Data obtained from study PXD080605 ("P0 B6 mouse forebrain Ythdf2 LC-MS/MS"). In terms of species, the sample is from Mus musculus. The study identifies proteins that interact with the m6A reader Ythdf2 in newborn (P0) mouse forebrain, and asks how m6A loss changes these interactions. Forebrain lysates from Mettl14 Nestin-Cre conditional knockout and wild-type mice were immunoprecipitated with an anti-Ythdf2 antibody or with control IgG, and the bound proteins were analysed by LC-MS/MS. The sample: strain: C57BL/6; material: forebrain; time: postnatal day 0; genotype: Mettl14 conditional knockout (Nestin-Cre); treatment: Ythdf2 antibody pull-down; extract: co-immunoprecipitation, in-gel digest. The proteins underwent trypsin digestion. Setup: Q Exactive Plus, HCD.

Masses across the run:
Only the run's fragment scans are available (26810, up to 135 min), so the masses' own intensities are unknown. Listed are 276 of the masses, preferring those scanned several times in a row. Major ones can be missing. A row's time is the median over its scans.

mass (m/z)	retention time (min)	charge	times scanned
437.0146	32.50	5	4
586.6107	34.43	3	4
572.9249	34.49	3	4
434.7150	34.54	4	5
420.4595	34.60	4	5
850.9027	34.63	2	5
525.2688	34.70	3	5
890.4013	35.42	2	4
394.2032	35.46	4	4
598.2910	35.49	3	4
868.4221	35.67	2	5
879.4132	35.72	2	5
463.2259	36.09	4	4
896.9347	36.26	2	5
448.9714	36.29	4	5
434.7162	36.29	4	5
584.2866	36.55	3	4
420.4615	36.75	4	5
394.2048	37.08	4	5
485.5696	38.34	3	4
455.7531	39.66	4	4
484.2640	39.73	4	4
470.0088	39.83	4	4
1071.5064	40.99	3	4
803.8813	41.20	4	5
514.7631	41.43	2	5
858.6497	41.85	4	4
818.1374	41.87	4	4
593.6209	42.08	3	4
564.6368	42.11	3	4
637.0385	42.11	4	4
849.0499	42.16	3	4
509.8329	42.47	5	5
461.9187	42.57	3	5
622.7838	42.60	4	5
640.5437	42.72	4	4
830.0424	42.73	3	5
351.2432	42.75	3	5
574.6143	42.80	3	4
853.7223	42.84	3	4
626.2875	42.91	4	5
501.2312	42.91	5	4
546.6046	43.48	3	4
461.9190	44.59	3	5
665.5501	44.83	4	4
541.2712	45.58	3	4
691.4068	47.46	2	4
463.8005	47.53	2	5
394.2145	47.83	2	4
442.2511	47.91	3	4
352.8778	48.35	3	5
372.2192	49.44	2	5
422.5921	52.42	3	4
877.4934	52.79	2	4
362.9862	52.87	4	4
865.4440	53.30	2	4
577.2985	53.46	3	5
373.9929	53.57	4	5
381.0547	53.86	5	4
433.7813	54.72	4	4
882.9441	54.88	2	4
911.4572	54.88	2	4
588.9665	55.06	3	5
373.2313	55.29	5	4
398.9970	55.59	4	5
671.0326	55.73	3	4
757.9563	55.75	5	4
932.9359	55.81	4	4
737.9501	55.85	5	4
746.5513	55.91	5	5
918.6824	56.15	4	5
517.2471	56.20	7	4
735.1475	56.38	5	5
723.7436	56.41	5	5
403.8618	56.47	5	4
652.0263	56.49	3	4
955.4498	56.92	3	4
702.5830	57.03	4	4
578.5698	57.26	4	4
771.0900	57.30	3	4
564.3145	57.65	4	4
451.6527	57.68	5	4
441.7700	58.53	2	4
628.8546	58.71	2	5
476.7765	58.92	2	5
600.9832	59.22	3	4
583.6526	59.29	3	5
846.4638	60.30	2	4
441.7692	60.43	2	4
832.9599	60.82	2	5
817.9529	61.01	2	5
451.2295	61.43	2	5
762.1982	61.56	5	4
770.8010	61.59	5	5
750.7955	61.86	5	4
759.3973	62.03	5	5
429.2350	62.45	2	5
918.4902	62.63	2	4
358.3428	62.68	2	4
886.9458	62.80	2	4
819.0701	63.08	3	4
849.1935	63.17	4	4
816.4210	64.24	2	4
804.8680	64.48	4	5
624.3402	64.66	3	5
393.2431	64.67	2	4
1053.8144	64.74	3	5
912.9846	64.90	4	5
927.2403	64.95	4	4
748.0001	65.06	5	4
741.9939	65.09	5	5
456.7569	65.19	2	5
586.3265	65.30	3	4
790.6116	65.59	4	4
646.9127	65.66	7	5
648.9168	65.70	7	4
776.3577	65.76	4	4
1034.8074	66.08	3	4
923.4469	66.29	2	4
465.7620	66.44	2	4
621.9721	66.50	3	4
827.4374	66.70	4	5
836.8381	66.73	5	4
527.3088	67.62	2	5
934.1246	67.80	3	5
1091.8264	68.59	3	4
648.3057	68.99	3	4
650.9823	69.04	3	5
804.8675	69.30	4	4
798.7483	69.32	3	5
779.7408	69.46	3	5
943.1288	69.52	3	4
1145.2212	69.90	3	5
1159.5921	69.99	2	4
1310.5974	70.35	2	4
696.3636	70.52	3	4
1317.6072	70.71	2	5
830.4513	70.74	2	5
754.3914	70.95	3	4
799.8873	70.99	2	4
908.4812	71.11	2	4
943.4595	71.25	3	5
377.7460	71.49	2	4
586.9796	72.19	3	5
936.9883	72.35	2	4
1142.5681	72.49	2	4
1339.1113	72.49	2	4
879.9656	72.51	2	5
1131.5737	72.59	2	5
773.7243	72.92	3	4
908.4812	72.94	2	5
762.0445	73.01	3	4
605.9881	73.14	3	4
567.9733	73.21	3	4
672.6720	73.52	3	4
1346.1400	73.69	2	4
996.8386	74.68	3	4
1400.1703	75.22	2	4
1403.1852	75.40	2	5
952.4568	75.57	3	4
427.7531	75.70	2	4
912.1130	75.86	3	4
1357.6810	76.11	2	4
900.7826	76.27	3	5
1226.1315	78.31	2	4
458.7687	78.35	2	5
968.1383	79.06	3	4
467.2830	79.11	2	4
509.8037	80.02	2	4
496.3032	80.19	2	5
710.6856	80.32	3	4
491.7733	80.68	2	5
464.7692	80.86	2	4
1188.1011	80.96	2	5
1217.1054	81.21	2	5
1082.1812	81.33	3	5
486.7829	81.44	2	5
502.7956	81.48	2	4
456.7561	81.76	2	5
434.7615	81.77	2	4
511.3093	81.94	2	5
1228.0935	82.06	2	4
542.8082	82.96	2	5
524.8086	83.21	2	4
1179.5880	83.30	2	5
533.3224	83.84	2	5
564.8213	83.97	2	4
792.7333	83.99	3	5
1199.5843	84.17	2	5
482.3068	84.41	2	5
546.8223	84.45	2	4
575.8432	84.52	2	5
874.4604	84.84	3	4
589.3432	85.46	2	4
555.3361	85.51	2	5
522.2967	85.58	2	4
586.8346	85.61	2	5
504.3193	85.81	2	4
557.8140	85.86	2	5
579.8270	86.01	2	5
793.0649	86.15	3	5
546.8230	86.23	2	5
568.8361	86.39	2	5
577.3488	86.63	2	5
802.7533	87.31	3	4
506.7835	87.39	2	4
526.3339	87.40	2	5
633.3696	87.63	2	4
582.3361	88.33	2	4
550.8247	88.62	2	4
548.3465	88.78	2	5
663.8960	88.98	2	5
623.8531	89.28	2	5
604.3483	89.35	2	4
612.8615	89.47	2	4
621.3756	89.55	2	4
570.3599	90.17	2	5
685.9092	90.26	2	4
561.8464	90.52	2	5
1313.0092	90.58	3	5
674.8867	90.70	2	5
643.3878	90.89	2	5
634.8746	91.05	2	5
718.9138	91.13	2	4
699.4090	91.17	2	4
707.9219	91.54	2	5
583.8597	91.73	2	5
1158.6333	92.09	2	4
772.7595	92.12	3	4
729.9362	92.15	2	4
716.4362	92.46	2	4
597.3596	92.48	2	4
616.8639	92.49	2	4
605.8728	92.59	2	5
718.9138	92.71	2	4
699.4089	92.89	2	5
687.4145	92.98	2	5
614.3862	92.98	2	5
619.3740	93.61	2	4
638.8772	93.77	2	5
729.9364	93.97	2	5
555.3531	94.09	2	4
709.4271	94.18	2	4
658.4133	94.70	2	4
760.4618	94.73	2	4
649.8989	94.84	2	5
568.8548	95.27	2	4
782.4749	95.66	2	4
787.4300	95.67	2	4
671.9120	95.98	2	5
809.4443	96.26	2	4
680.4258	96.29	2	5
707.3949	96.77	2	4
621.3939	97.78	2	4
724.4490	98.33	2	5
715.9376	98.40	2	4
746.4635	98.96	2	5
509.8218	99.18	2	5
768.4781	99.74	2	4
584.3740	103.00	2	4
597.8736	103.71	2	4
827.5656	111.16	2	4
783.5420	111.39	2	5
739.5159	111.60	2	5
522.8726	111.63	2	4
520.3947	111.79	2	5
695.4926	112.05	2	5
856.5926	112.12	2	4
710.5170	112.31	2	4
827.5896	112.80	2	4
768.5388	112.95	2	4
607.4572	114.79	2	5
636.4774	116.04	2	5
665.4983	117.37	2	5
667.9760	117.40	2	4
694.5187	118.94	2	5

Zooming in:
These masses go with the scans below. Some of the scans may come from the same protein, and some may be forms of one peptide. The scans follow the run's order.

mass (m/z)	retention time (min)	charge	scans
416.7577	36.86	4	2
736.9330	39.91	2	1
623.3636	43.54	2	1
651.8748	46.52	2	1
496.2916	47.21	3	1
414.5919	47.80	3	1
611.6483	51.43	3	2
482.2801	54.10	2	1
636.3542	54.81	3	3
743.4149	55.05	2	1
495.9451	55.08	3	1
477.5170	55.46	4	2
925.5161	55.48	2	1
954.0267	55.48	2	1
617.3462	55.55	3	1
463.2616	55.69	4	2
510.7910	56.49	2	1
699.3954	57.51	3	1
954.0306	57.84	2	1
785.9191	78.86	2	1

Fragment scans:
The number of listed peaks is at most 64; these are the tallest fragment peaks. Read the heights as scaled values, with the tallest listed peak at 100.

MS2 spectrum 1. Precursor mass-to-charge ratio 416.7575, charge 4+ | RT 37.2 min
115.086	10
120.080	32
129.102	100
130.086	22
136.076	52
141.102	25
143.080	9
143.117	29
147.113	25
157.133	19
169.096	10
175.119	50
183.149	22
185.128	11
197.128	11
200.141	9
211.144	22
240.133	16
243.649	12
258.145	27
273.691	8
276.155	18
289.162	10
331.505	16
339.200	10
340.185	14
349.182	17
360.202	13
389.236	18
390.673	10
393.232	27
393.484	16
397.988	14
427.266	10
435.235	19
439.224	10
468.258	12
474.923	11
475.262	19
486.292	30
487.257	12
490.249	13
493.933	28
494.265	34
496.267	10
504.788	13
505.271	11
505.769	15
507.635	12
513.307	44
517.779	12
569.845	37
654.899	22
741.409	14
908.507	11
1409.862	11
Peaks accounted for: [(175.12, "y_1"), (289.16, "y_2"), (741.41, "y_6"), (513.31, "y_8 2+"), (569.85, "y_9 2+"), (654.90, "y_11 2+"), (427.27, "b_4"), (504.79, "y_8-NH3 2+"), (240.13, "b_2-NH3"), (120.08, "b_2-H2O 2+"), (339.20, "b_3-NH3"), (496.27, "int(RPNQ)")]
Ranking:
1. KQVAVLKRPNQLNR	99%

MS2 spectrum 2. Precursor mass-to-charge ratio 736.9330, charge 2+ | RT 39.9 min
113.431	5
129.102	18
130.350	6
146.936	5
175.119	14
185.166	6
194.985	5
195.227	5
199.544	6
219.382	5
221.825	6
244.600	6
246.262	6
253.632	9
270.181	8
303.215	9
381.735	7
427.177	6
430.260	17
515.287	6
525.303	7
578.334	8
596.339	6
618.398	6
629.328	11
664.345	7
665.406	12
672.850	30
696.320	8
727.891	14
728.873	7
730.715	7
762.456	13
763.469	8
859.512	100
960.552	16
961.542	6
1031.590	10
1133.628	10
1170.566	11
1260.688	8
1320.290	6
Peaks accounted for: [(175.12, "y_1"), (665.41, "y_6"), (762.46, "y_7"), (381.74, "y_7 2+"), (859.51, "y_8"), (430.26, "y_8 2+"), (960.55, "y_9"), (1031.59, "y_10"), (1260.69, "y_13"), (270.18, "b_3"), (596.34, "b_7-H2O"), (185.17, "a_2")]
Ranking:
1. LVGATATPPPPPKAR	99%

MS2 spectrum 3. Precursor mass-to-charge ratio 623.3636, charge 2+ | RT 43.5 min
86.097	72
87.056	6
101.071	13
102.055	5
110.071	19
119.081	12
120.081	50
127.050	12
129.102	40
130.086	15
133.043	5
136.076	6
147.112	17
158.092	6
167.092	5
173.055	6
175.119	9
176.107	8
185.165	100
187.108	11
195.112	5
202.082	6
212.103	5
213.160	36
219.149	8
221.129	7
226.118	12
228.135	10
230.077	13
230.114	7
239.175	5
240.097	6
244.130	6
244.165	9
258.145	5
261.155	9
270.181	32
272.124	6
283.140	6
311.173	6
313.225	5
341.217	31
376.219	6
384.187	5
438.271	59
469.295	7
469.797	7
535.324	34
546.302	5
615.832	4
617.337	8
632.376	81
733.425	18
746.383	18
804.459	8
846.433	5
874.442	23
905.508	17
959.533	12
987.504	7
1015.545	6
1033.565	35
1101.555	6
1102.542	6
Compared with scan 2, this peptide measures about 227.14 Da lighter. The peaks in common include that scan's b_3. Shifted by that mass: scan 2's y_6 to 438.27 (y_4 here), y_7 to 535.32 (y_5 here), y_8 to 632.38 (y_6 here), y_9 to 733.43 (y_7 here), y_10 to 804.46 (y_8 here).
Peaks accounted for: [(147.11, "y_1"), (244.17, "y_2"), (438.27, "y_4"), (535.32, "y_5"), (632.38, "y_6"), (733.43, "y_7"), (804.46, "y_8"), (1033.57, "y_11"), (213.16, "b_2"), (270.18, "b_3"), (341.22, "b_4"), (905.51, "b_10"), (129.10, "y_1-H2O"), (130.09, "y_1-NH3"), (185.17, "a_2"), (313.23, "a_4"), (195.11, "int(PP)"), (212.10, "int(GAT-H2O)"), (226.12, "int(ATA-H2O)"), (228.14, "int(VGA)"), (230.11, "int(GAT)"), (244.13, "int(ATA)"), (86.10, "L/I immonium")]
Ranking:
1. LVGATATPPPPPK	99%
Looks chimeric with: RIEFAEQINK [z=2] - y_2 261.16, b_4 546.30, b_5 617.34, b_6 746.38, b_7 874.44

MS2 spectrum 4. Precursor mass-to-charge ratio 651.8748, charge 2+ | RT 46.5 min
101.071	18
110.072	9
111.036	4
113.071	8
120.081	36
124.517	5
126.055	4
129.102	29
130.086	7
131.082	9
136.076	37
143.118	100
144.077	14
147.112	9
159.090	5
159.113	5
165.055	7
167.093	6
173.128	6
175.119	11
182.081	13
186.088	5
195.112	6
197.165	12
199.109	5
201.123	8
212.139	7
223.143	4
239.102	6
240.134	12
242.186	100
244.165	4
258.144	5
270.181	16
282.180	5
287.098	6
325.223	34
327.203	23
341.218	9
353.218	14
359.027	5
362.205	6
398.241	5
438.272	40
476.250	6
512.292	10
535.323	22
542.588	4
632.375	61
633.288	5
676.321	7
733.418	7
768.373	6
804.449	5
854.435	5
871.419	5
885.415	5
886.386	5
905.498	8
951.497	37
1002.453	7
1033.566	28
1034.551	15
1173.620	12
Relative to scan 3, the neutral mass is about 57.02 Da heavier. Recurring here: scan 3's y_1, y_2, y_4, y_5, y_6, y_7 and y_11. Shifted by that mass: that scan's b_2 to 270.18, b_3 to 327.20, b_4 to 398.24.
Peaks accounted for: [(147.11, "y_1"), (244.17, "y_2"), (341.22, "y_3"), (438.27, "y_4"), (535.32, "y_5"), (632.38, "y_6"), (733.42, "y_7"), (905.50, "y_9"), (1033.57, "y_11"), (270.18, "b_2"), (327.20, "b_3"), (398.24, "b_4"), (129.10, "y_1-H2O"), (130.09, "y_1-NH3"), (143.12, "a_1"), (242.19, "a_2"), (195.11, "int(PP)"), (199.11, "int(TP)")]
Ranking:
1. [+57.0215]-LVGATATPPPPPK	70%

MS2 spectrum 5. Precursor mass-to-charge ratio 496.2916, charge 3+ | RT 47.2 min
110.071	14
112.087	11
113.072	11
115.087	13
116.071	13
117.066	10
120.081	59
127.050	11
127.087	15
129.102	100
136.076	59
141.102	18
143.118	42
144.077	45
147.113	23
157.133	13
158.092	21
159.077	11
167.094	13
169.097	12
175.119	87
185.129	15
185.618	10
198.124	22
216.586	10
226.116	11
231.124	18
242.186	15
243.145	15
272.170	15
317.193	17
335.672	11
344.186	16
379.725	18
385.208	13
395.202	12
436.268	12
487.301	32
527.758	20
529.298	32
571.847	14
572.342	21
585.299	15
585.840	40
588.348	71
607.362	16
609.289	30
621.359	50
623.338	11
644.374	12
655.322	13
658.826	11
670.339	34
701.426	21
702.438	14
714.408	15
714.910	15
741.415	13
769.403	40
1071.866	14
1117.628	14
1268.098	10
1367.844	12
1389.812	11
Peaks accounted for: [(175.12, "y_1"), (317.19, "y_3"), (487.30, "y_5"), (588.35, "y_6"), (701.43, "y_7"), (1117.63, "y_11"), (185.62, "b_2 2+"), (344.19, "b_5 2+"), (529.30, "b_9 2+"), (585.84, "b_10 2+"), (621.36, "b_11 2+"), (158.09, "y_1-NH3"), (670.34, "b_5-NH3"), (335.67, "b_5-NH3 2+"), (769.40, "b_6-NH3"), (385.21, "b_6-NH3 2+"), (112.09, "R-NH3 immonium"), (136.08, "Y immonium")]
Ranking:
1. [+57.0215]-RRPYGVITGLAAR	65%

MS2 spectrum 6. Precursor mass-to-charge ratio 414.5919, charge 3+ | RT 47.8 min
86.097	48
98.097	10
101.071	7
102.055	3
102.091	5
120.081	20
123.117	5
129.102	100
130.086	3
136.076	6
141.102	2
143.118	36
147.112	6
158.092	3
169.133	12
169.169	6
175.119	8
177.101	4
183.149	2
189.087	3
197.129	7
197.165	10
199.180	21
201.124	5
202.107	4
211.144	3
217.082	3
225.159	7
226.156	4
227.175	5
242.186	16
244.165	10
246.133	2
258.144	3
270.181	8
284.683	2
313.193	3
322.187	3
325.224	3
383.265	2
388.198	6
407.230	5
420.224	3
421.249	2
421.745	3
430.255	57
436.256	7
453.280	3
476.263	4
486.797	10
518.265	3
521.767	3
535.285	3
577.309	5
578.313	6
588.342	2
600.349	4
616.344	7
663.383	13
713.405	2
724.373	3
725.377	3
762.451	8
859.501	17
Peaks accounted for: no assignments
Ranking: no peptide assigned

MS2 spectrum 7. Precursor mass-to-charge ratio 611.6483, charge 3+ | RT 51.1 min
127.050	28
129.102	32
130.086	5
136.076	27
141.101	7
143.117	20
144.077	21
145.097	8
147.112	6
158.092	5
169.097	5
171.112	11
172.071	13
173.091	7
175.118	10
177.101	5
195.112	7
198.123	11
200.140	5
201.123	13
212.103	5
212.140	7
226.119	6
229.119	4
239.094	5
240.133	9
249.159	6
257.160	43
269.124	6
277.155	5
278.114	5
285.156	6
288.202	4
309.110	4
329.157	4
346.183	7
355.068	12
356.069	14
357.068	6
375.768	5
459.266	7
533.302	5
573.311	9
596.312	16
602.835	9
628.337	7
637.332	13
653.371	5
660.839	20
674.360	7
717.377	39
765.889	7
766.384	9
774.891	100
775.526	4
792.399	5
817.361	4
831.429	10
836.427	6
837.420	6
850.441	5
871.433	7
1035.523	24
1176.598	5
Peaks accounted for: [(147.11, "y_1"), (660.84, "y_11 2+"), (717.38, "y_12 2+"), (831.43, "y_14 2+"), (172.07, "b_1"), (129.10, "y_1-H2O"), (130.09, "y_1-NH3"), (144.08, "a_1")]
Ranking:
1. [+57.0215]-NVELFAEMVHFQALK	35%

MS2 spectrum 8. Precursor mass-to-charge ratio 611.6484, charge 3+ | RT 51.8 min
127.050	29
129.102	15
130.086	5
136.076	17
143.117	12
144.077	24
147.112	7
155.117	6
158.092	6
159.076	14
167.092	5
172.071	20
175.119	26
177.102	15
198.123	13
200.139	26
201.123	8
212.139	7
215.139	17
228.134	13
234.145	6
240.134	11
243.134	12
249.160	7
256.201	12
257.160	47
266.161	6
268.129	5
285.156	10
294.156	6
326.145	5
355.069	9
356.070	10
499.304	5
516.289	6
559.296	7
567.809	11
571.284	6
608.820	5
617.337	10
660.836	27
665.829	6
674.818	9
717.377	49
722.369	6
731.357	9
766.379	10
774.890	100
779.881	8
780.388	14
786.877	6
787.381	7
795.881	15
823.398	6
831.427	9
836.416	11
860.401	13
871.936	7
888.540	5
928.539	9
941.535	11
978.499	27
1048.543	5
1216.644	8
Peaks accounted for: [(147.11, "y_1"), (660.84, "y_11 2+"), (717.38, "y_12 2+"), (831.43, "y_14 2+"), (172.07, "b_1"), (731.36, "b_6"), (860.40, "b_7"), (787.38, "b_13 2+"), (129.10, "y_1-H2O"), (130.09, "y_1-NH3"), (144.08, "a_1")]
Ranking:
1. [+57.0215]-NVELFAEMVHFQALK	35%

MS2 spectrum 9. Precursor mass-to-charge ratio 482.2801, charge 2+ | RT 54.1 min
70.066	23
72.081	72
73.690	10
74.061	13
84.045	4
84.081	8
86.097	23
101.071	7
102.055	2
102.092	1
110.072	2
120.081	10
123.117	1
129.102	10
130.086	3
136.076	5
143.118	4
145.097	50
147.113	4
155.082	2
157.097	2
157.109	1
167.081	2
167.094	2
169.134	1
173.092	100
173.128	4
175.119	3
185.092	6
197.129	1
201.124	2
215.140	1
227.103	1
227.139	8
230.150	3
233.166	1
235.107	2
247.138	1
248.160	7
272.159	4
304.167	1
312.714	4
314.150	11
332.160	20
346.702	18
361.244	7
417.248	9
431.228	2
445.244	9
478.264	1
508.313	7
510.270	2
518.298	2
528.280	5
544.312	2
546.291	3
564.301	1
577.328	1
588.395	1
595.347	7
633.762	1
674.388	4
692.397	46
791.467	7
Peaks accounted for: [(147.11, "y_1"), (248.16, "y_2"), (361.24, "y_3"), (508.31, "y_4"), (595.35, "y_5"), (692.40, "y_6"), (346.70, "y_6 2+"), (791.47, "y_7"), (173.09, "b_2"), (272.16, "b_3"), (129.10, "y_1-H2O"), (130.09, "y_1-NH3"), (230.15, "y_2-H2O"), (674.39, "y_6-H2O"), (155.08, "b_2-H2O"), (74.06, "a_1"), (145.10, "a_2"), (157.10, "int(PS-CO)"), (167.08, "int(PS-H2O)"), (169.13, "int(VP-CO)"), (185.09, "int(PS)"), (197.13, "int(VP)"), (215.14, "int(LT)"), (235.11, "int(SF)"), (314.15, "int(PSF-H2O)"), (332.16, "int(PSF)"), (431.23, "int(VPSF)"), (445.24, "int(PSFL)"), (546.29, "int(PSFLT)"), (70.07, "P immonium"), (72.08, "V immonium"), (84.08, "K-NH3 immonium"), (86.10, "L/I immonium"), (120.08, "F immonium")]
Ranking:
1. TAVPSFLTK	99%

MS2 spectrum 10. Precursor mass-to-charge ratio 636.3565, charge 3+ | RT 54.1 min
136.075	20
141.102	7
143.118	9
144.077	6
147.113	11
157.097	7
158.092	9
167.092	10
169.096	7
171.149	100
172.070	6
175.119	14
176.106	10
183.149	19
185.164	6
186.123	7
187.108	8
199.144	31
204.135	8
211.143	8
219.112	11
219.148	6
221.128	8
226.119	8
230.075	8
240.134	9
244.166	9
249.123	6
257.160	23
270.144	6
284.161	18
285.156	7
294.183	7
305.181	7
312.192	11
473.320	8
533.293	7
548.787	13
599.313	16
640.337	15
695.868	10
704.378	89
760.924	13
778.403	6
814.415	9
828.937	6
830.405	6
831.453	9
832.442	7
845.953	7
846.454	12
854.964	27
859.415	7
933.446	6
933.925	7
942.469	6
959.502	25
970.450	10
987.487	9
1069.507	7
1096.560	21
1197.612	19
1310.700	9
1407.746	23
Peaks accounted for: [(147.11, "y_1"), (204.14, "y_2"), (473.32, "y_4"), (831.45, "y_6"), (959.50, "y_7"), (1096.56, "y_8"), (548.79, "y_8 2+"), (1197.61, "y_9"), (599.31, "y_9 2+"), (1310.70, "y_10"), (1407.75, "y_11"), (704.38, "y_11 2+"), (760.92, "y_12 2+"), (854.96, "y_14 2+"), (199.14, "b_2"), (186.12, "y_2-H2O"), (187.11, "y_2-NH3"), (814.42, "y_6-NH3"), (942.47, "y_7-NH3"), (695.87, "y_11-NH3 2+"), (845.95, "y_14-H2O 2+"), (846.45, "y_14-NH3 2+"), (171.15, "a_2"), (183.15, "int(LP-CO)"), (211.14, "int(LP)"), (294.18, "int(TLP-H2O)"), (312.19, "int(TLP)")]
Ranking:
1. VVSTLPITHQD[+57.0215]WLRGK	70%

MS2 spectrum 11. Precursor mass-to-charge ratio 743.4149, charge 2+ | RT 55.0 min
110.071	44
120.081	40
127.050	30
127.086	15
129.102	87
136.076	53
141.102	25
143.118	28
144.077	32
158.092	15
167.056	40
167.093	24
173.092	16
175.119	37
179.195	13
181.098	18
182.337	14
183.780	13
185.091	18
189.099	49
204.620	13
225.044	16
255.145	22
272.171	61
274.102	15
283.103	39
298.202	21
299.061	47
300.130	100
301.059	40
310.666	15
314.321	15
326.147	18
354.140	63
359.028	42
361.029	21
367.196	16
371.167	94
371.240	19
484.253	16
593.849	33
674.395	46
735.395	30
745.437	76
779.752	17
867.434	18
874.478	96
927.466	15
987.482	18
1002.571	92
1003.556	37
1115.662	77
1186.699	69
Peaks accounted for: [(175.12, "y_1"), (272.17, "y_2"), (371.24, "y_3"), (674.40, "y_6"), (745.44, "y_7"), (874.48, "y_8"), (1002.57, "y_9"), (1115.66, "y_10"), (1186.70, "y_11"), (593.85, "y_11 2+"), (300.13, "b_2"), (371.17, "b_3"), (484.25, "b_4"), (158.09, "y_1-NH3"), (255.15, "y_2-NH3"), (283.10, "b_2-NH3"), (354.14, "b_3-NH3"), (144.08, "a_1"), (120.08, "F immonium")]
Ranking:
1. [+57.0215]-NQALKEAGVFVPR	70%

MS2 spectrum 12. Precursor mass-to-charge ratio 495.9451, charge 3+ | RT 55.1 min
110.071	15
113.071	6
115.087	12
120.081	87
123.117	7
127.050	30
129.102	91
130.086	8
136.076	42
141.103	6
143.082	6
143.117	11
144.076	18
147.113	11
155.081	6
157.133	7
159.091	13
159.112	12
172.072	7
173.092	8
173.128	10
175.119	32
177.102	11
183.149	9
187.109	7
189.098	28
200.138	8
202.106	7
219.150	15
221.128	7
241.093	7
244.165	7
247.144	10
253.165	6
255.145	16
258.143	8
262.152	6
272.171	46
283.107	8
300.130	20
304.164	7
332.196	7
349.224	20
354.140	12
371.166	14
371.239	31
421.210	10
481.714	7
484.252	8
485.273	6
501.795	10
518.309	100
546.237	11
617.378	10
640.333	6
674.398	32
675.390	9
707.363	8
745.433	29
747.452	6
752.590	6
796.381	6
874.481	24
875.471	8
Peaks accounted for: [(175.12, "y_1"), (272.17, "y_2"), (371.24, "y_3"), (518.31, "y_4"), (617.38, "y_5"), (674.40, "y_6"), (745.43, "y_7"), (874.48, "y_8"), (501.80, "y_9 2+"), (172.07, "b_1"), (300.13, "b_2"), (371.17, "b_3"), (484.25, "b_4"), (255.15, "y_2-NH3"), (283.11, "b_2-NH3"), (354.14, "b_3-NH3"), (144.08, "a_1"), (219.15, "int(VF-CO)"), (247.14, "int(VF)"), (258.14, "int(KE)"), (304.16, "int(GVF)"), (120.08, "F immonium")]
Ranking:
1. [+57.0215]-NQALKEAGVFVPR	90%

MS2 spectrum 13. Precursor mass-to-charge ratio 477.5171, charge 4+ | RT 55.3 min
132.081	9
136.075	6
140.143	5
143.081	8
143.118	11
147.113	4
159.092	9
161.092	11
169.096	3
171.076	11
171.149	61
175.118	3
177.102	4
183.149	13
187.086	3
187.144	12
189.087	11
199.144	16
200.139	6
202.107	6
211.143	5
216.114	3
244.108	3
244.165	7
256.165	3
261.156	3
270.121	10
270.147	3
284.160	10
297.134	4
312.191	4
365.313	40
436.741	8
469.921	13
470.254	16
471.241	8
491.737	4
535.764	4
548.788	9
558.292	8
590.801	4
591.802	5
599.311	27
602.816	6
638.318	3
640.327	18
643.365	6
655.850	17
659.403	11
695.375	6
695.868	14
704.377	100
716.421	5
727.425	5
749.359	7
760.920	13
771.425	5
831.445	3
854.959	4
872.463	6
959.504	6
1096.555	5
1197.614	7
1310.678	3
Peaks accounted for: [(147.11, "y_1"), (659.40, "y_5"), (831.45, "y_6"), (959.50, "y_7"), (1096.56, "y_8"), (548.79, "y_8 2+"), (1197.61, "y_9"), (599.31, "y_9 2+"), (655.85, "y_10 2+"), (704.38, "y_11 2+"), (469.92, "y_11 3+"), (760.92, "y_12 2+"), (854.96, "y_14 2+"), (199.14, "b_2"), (590.80, "y_9-NH3 2+"), (695.38, "y_11-H2O 2+"), (695.87, "y_11-NH3 2+"), (872.46, "b_15-NH3 2+"), (171.15, "a_2"), (161.09, "int(ST-CO)"), (171.08, "int(ST-H2O)"), (183.15, "int(LP-CO)"), (189.09, "int(ST)"), (211.14, "int(LP)"), (312.19, "int(TLP)"), (749.36, "int(PITHQD[+57.0215])"), (159.09, "W immonium"), (470.25, "y_11 3+ isotope")]
Ranking:
1. VVSTLPITHQD[+57.0215]WLRGK	40%
2. VVSTLPITHQDWLRGK[+57.0215]	10%

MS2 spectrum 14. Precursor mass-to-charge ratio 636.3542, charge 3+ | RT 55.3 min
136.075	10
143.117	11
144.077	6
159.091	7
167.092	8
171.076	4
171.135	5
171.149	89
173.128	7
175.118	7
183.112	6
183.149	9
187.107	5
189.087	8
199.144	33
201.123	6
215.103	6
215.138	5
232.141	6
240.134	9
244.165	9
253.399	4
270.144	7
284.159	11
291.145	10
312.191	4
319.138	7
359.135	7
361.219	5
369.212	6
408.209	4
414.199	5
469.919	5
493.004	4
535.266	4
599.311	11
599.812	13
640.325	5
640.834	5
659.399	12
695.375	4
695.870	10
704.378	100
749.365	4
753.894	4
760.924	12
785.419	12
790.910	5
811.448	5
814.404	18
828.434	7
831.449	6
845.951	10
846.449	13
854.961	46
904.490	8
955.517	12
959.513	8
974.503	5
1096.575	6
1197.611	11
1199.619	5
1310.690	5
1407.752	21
Peaks accounted for: [(659.40, "y_5"), (831.45, "y_6"), (959.51, "y_7"), (1096.58, "y_8"), (1197.61, "y_9"), (599.31, "y_9 2+"), (1310.69, "y_10"), (1407.75, "y_11"), (704.38, "y_11 2+"), (760.92, "y_12 2+"), (811.45, "y_13 2+"), (854.96, "y_14 2+"), (904.49, "y_15 2+"), (199.14, "b_2"), (187.11, "y_2-NH3"), (695.38, "y_11-H2O 2+"), (695.87, "y_11-NH3 2+"), (845.95, "y_14-H2O 2+"), (846.45, "y_14-NH3 2+"), (369.21, "b_4-H2O"), (171.15, "a_2"), (171.08, "int(ST-H2O)"), (189.09, "int(ST)"), (215.14, "int(TL)"), (312.19, "int(TLP)"), (359.14, "int(D[+57.0215]W)"), (159.09, "W immonium"), (599.81, "y_9 2+ isotope")]
Ranking:
1. VVSTLPITHQD[+57.0215]WLRGK	90%

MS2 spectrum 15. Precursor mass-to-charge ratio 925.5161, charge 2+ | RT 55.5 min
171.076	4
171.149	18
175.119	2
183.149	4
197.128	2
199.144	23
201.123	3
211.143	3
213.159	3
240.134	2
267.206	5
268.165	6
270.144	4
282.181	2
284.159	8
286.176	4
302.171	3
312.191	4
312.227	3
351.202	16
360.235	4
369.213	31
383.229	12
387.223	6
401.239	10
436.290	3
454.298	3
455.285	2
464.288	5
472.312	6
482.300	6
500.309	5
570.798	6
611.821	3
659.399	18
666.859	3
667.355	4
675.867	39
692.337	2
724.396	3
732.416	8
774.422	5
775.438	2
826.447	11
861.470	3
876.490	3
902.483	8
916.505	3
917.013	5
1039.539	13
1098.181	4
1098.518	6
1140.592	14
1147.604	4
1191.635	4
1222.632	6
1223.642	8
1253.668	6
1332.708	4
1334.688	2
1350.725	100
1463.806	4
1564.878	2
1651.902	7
Against scan 14, this peptide measures about 57.02 Da lighter. The peaks in common include that scan's b_2 and y_5. Moved by the same mass, divided by the ion's charge: scan 14's y_6 to 774.42, y_7 to 902.48, y_8 to 1039.54, y_9 to 1140.59, y_9 2+ to 570.80.
Peaks accounted for: [(360.24, "y_3"), (659.40, "y_5"), (774.42, "y_6"), (902.48, "y_7"), (1039.54, "y_8"), (1140.59, "y_9"), (570.80, "y_9 2+"), (1253.67, "y_10"), (1350.73, "y_11"), (675.87, "y_11 2+"), (1463.81, "y_12"), (732.42, "y_12 2+"), (1564.88, "y_13"), (1651.90, "y_14"), (826.45, "y_14 2+"), (199.14, "b_2"), (286.18, "b_3"), (387.22, "b_4"), (500.31, "b_5"), (1191.64, "b_11"), (1332.71, "y_11-H2O"), (666.86, "y_11-H2O 2+"), (667.36, "y_11-NH3 2+"), (268.17, "b_3-H2O"), (369.21, "b_4-H2O"), (482.30, "b_5-H2O"), (171.15, "a_2"), (472.31, "a_5"), (916.51, "parent-H2O 2+"), (917.01, "parent-NH3 2+"), (183.15, "int(LP-CO)"), (211.14, "int(LP)"), (284.16, "int(STL-H2O)"), (302.17, "int(STL)"), (312.19, "int(TLP)"), (401.24, "int(VSTL)"), (692.34, "int(PITHQD)")]
Ranking:
1. VVSTLPITHQDWLRGK	99%

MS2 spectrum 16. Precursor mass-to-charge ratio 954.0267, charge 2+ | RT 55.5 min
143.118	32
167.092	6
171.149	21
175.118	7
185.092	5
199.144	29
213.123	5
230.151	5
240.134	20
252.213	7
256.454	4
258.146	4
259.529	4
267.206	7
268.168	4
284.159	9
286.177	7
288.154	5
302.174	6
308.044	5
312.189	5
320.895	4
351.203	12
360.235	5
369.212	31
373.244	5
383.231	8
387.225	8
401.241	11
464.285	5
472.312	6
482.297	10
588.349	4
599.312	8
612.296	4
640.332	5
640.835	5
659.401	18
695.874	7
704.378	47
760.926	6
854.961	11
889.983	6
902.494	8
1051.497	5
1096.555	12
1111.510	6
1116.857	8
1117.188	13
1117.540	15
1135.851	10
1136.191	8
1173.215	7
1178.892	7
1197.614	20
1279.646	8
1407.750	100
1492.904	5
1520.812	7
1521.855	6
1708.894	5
Same neutral mass as scan 14, in a different charge state and at about the same time. A modification may sit on another residue here, which would move the fragments between the two sites. The peaks in common include scan 14's y_5, y_8, y_9, y_9 2+, y_11, y_11 2+, y_12 2+ and y_14 2+.
Peaks accounted for: [(360.24, "y_3"), (659.40, "y_5"), (902.49, "y_7"), (1096.56, "y_8"), (1197.61, "y_9"), (599.31, "y_9 2+"), (1407.75, "y_11"), (704.38, "y_11 2+"), (1520.81, "y_12"), (760.93, "y_12 2+"), (1708.89, "y_14"), (854.96, "y_14 2+"), (199.14, "b_2"), (286.18, "b_3"), (387.23, "b_4"), (695.87, "y_11-NH3 2+"), (268.17, "b_3-H2O"), (369.21, "b_4-H2O"), (482.30, "b_5-H2O"), (171.15, "a_2"), (284.16, "int(STL-H2O)"), (288.15, "int(VST)"), (302.17, "int(STL)"), (401.24, "int(VSTL)")]
Ranking:
1. VVSTLPITH[+57.0215]QDWLRGK	70%

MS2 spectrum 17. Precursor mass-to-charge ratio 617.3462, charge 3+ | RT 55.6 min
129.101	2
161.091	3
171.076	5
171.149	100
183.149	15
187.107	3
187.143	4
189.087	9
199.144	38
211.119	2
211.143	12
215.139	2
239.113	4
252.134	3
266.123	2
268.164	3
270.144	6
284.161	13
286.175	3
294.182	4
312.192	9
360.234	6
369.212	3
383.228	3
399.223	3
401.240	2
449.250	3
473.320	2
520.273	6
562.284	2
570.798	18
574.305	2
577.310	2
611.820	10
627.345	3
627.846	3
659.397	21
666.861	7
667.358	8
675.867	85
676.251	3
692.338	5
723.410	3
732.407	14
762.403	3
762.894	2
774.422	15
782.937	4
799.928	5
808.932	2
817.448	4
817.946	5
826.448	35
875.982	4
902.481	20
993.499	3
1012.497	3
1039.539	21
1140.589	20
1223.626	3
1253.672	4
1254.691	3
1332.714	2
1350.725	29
The same neutral mass as scan 15, at another charge and at about the same time. Shared peaks include scan 15's y_8, y_9, y_9 2+, y_10, y_11, y_11 2+, y_12 2+ and y_14 2+.
Peaks accounted for: [(360.23, "y_3"), (473.32, "y_4"), (659.40, "y_5"), (774.42, "y_6"), (902.48, "y_7"), (1039.54, "y_8"), (520.27, "y_8 2+"), (1140.59, "y_9"), (570.80, "y_9 2+"), (1253.67, "y_10"), (627.35, "y_10 2+"), (1350.73, "y_11"), (675.87, "y_11 2+"), (732.41, "y_12 2+"), (782.94, "y_13 2+"), (826.45, "y_14 2+"), (875.98, "y_15 2+"), (199.14, "b_2"), (286.18, "b_3"), (129.10, "y_1-H2O"), (187.11, "y_2-NH3"), (562.28, "y_9-NH3 2+"), (1332.71, "y_11-H2O"), (666.86, "y_11-H2O 2+"), (667.36, "y_11-NH3 2+"), (817.45, "y_14-H2O 2+"), (268.16, "b_3-H2O"), (369.21, "b_4-H2O"), (171.15, "a_2"), (161.09, "int(ST-CO)"), (171.08, "int(ST-H2O)"), (183.15, "int(LP-CO)"), (187.14, "int(TL-CO)"), (189.09, "int(ST)"), (211.12, "int(TH-CO)"), (211.14, "int(LP)"), (215.14, "int(TL)"), (239.11, "int(TH)"), (266.12, "int(HQ)"), (294.18, "int(TLP-H2O)"), (312.19, "int(TLP)"), (399.22, "int(STLP)"), (401.24, "int(VSTL)"), (449.25, "int(PITH)"), (577.31, "int(PITHQ)"), (692.34, "int(PITHQD)"), (627.85, "y_10 2+ isotope"), (817.95, "y_14-H2O 2+ isotope")]
Ranking:
1. VVSTLPITHQDWLRGK	99%

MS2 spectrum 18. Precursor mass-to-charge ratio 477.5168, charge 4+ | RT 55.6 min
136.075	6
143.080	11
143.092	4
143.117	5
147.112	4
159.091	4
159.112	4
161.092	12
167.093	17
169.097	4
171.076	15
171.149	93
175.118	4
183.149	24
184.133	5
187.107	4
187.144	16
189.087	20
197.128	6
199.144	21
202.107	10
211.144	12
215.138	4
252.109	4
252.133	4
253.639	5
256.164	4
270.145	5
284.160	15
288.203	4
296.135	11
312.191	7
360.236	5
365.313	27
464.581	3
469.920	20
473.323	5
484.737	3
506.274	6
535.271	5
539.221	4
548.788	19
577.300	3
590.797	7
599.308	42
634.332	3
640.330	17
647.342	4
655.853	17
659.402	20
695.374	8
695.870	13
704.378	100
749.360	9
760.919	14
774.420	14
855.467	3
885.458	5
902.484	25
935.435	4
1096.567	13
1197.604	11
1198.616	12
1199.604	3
Same neutral mass as scan 14, at another charge and at about the same time. A modification may sit on another residue here, which would move the fragments between the two sites. Shared peaks include scan 14's b_2, y_5, y_8, y_9, y_9 2+, y_11 2+ and y_12 2+.
Peaks accounted for: [(147.11, "y_1"), (360.24, "y_3"), (473.32, "y_4"), (659.40, "y_5"), (774.42, "y_6"), (902.48, "y_7"), (1096.57, "y_8"), (548.79, "y_8 2+"), (1197.60, "y_9"), (599.31, "y_9 2+"), (655.85, "y_10 2+"), (704.38, "y_11 2+"), (469.92, "y_11 3+"), (760.92, "y_12 2+"), (199.14, "b_2"), (187.11, "y_2-NH3"), (885.46, "y_7-NH3"), (590.80, "y_9-NH3 2+"), (647.34, "y_10-NH3 2+"), (695.37, "y_11-H2O 2+"), (695.87, "y_11-NH3 2+"), (171.15, "a_2"), (161.09, "int(ST-CO)"), (171.08, "int(ST-H2O)"), (183.15, "int(LP-CO)"), (187.14, "int(TL-CO)"), (189.09, "int(ST)"), (197.13, "int(TL-H2O)"), (211.14, "int(LP)"), (215.14, "int(TL)"), (296.14, "int(TH[+57.0215])"), (312.19, "int(TLP)"), (506.27, "int(PITH[+57.0215])"), (539.22, "int(TH[+57.0215]QD)"), (634.33, "int(PITH[+57.0215]Q)"), (749.36, "int(PITH[+57.0215]QD)"), (159.09, "W immonium"), (1198.62, "y_9 isotope")]
Ranking:
1. VVSTLPITH[+57.0215]QDWLRGK	90%

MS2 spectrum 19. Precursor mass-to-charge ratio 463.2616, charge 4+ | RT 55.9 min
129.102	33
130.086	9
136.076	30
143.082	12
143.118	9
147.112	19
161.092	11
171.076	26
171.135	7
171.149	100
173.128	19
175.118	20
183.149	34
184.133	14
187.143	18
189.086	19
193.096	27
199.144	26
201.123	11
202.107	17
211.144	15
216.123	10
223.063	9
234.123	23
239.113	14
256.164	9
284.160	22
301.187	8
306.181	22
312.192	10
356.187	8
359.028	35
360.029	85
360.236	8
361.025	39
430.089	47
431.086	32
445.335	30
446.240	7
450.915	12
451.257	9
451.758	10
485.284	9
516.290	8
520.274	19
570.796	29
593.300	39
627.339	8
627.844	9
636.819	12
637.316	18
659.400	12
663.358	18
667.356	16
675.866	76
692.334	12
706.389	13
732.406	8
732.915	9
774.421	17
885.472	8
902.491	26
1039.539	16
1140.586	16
The same neutral mass as scan 15, in a different charge state and at about the same time. Recurring here: that scan's y_5, y_6, y_7, y_8, y_9, y_9 2+, y_11 2+ and y_12 2+.
Peaks accounted for: [(147.11, "y_1"), (360.24, "y_3"), (659.40, "y_5"), (774.42, "y_6"), (902.49, "y_7"), (1039.54, "y_8"), (520.27, "y_8 2+"), (1140.59, "y_9"), (570.80, "y_9 2+"), (627.34, "y_10 2+"), (675.87, "y_11 2+"), (450.92, "y_11 3+"), (732.41, "y_12 2+"), (199.14, "b_2"), (129.10, "y_1-H2O"), (130.09, "y_1-NH3"), (667.36, "y_11-NH3 2+"), (171.15, "a_2"), (312.19, "int(TLP)"), (692.33, "int(PITHQD)"), (627.84, "y_10 2+ isotope")]
Ranking:
1. VVSTLPITHQDWLRGK	99%

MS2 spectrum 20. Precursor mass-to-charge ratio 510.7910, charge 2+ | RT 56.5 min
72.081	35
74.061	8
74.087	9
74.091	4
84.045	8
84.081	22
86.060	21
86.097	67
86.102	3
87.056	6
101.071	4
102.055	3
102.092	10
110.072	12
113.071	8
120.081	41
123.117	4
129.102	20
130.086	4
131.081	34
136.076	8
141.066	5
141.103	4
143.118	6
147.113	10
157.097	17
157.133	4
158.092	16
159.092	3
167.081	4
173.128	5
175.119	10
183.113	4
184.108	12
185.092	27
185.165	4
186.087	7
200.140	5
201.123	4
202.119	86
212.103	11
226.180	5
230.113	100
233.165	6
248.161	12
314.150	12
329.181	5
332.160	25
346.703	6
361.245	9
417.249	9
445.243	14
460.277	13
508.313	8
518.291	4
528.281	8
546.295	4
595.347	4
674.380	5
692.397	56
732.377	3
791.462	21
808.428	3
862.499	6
Compared with scan 9, this peptide measures about 57.02 Da heavier. Recurring here: that scan's y_1, y_2, y_3, y_4, y_5, y_6, y_6 2+ and y_7. Moved by the same mass: scan 9's b_2 to 230.11, b_3 to 329.18.
Peaks accounted for: [(147.11, "y_1"), (248.16, "y_2"), (361.25, "y_3"), (508.31, "y_4"), (595.35, "y_5"), (692.40, "y_6"), (346.70, "y_6 2+"), (791.46, "y_7"), (862.50, "y_8"), (230.11, "b_2"), (329.18, "b_3"), (129.10, "y_1-H2O"), (130.09, "y_1-NH3"), (674.38, "y_6-H2O"), (212.10, "b_2-H2O"), (131.08, "a_1"), (202.12, "a_2"), (157.10, "int(PS-CO)"), (167.08, "int(PS-H2O)"), (185.09, "int(PS)"), (314.15, "int(PSF-H2O)"), (332.16, "int(PSF)"), (445.24, "int(PSFL)"), (546.30, "int(PSFLT)"), (72.08, "V immonium"), (74.06, "T immonium"), (84.08, "K-NH3 immonium"), (86.10, "L/I immonium"), (120.08, "F immonium")]
Ranking:
1. [+57.0215]-TAVPSFLTK	80%

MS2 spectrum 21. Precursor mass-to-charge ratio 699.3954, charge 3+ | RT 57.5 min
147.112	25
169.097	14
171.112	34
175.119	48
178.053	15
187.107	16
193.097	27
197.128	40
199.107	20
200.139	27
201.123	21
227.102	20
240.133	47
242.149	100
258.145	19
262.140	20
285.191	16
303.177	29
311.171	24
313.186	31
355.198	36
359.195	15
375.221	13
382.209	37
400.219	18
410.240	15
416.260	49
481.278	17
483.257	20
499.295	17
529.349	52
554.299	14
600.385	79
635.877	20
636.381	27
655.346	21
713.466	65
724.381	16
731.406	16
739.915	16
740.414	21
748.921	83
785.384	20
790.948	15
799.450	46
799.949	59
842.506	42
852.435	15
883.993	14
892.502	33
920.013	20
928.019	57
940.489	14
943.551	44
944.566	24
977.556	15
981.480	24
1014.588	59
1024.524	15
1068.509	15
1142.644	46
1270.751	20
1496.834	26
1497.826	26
Peaks accounted for: [(175.12, "y_1"), (303.18, "y_2"), (416.26, "y_3"), (529.35, "y_4"), (600.39, "y_5"), (713.47, "y_6"), (842.51, "y_7"), (943.55, "y_8"), (1014.59, "y_9"), (1142.64, "y_10"), (1270.75, "y_11"), (635.88, "y_11 2+"), (1496.83, "y_13"), (748.92, "y_13 2+"), (799.45, "y_14 2+"), (892.50, "y_16 2+"), (928.02, "y_17 2+"), (977.56, "y_18 2+"), (242.15, "b_3"), (313.19, "b_4"), (400.22, "b_5"), (499.30, "b_6"), (739.92, "y_13-H2O 2+"), (740.41, "y_13-NH3 2+"), (790.95, "y_14-NH3 2+"), (883.99, "y_16-NH3 2+"), (382.21, "b_5-H2O"), (481.28, "b_6-H2O"), (285.19, "a_4"), (169.10, "int(SV-H2O)"), (171.11, "int(AV)"), (187.11, "int(SV)"), (199.11, "int(TP)"), (201.12, "int(VT)"), (227.10, "int(PE)"), (240.13, "int(EK-H2O)"), (258.15, "int(EK)"), (355.20, "int(PEK)"), (483.26, "int(PEKQ)"), (636.38, "y_11 2+ isotope"), (799.95, "y_14 2+ isotope"), (1497.83, "y_13 isotope")]
Ranking:
1. AAVASVTPEKQATELALLQR	99%

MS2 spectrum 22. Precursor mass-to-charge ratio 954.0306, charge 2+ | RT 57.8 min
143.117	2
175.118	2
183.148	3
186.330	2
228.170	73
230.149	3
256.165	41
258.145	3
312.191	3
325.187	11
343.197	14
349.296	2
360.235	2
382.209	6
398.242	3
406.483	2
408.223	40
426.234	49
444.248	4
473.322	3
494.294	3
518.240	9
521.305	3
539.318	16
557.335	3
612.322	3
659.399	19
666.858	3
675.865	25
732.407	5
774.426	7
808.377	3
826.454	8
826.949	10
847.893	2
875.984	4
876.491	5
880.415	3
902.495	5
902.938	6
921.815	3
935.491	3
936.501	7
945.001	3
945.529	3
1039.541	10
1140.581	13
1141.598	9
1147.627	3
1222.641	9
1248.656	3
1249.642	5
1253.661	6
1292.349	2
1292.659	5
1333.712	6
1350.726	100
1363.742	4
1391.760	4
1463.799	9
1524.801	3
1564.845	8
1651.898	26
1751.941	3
The same neutral mass as scan 18, in a different charge state, but 2 min later. A modification may sit on another residue here, which would move the fragments between the two sites. Shared peaks include that scan's y_3, y_4, y_5, y_6 and y_7.
Peaks accounted for: [(360.24, "y_3"), (473.32, "y_4"), (659.40, "y_5"), (774.43, "y_6"), (902.50, "y_7"), (1039.54, "y_8"), (1140.58, "y_9"), (1253.66, "y_10"), (1350.73, "y_11"), (675.87, "y_11 2+"), (1463.80, "y_12"), (732.41, "y_12 2+"), (1564.85, "y_13"), (1651.90, "y_14"), (826.45, "y_14 2+"), (875.98, "y_15 2+"), (256.17, "b_2"), (343.20, "b_3"), (444.25, "b_4"), (557.34, "b_5"), (1248.66, "b_11"), (1333.71, "y_11-NH3"), (666.86, "y_11-H2O 2+"), (325.19, "b_3-H2O"), (426.23, "b_4-H2O"), (539.32, "b_5-H2O"), (228.17, "a_2"), (945.53, "parent-NH3 2+"), (312.19, "int(TLP)"), (826.95, "y_14 2+ isotope"), (876.49, "y_15 2+ isotope")]
Ranking:
1. [+57.0215]-VVSTLPITHQDWLRGK	85%

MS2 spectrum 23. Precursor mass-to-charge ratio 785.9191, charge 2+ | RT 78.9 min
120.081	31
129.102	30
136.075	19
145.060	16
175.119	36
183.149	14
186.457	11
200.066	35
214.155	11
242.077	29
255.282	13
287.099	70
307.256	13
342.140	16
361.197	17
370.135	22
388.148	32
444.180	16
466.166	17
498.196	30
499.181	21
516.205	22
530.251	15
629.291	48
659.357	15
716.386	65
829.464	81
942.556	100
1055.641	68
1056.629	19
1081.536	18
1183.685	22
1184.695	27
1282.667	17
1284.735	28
Peaks accounted for: [(175.12, "y_1"), (361.20, "y_2"), (716.39, "y_5"), (829.46, "y_6"), (942.56, "y_7"), (1055.64, "y_8"), (1183.69, "y_9"), (1284.74, "y_10"), (287.10, "b_2"), (388.15, "b_3"), (516.21, "b_4"), (629.29, "b_5"), (370.14, "b_3-H2O"), (498.20, "b_4-H2O"), (499.18, "b_4-NH3"), (145.06, "a_1"), (1184.70, "y_9 isotope")]
Ranking:
1. [+57.0215]-DNTQLLINQLWR	45%
2. D[+57.0215]NTQLLINQLWR	25%

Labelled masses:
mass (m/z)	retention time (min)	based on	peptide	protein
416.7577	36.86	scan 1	KQVAVLKRPNQLNR	Fyttd1
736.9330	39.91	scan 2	LVGATATPPPPPKAR	Fyttd1
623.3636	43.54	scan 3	LVGATATPPPPPK	Fyttd1
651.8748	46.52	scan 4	[+57.0215]-LVGATATPPPPPK (uncertain)	Fyttd1, if the peptide is right
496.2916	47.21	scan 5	[+57.0215]-RRPYGVITGLAAR (uncertain)	Fyttd1, if the peptide is right
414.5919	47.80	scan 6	unassigned	-
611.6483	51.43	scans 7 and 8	[+57.0215]-NVELFAEMVHFQALK (only a guess)	Arhgef2, if the peptide is right
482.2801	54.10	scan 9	TAVPSFLTK	Fyttd1
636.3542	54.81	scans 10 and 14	VVSTLPITHQD[+57.0215]WLRGK	-
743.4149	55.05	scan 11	[+57.0215]-NQALKEAGVFVPR (uncertain)	Acly, if the peptide is right
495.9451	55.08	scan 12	[+57.0215]-NQALKEAGVFVPR	Acly
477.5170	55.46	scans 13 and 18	VVSTLPITH[+57.0215]QDWLRGK	-
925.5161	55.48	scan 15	VVSTLPITHQDWLRGK	-
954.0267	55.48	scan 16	VVSTLPITH[+57.0215]QDWLRGK (uncertain)	-
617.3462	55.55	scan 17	VVSTLPITHQDWLRGK	-
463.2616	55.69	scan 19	VVSTLPITHQDWLRGK	-
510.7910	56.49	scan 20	[+57.0215]-TAVPSFLTK (uncertain)	Fyttd1, if the peptide is right
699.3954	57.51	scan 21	AAVASVTPEKQATELALLQR	Arhgef2
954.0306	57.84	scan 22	[+57.0215]-VVSTLPITHQDWLRGK	-
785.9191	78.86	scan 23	[+57.0215]-DNTQLLINQLWR (only a guess)	Rrs1, if the peptide is right

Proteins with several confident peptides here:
- Scans 1, 2, 3 and 9: 4 peptides of UAP56-interacting factor (Fyttd1, Q91Z49). These scans cover residues 8-22, 151-164 and 252-260 of its 317 residues. Scans 4, 5 and 20 may belong here too.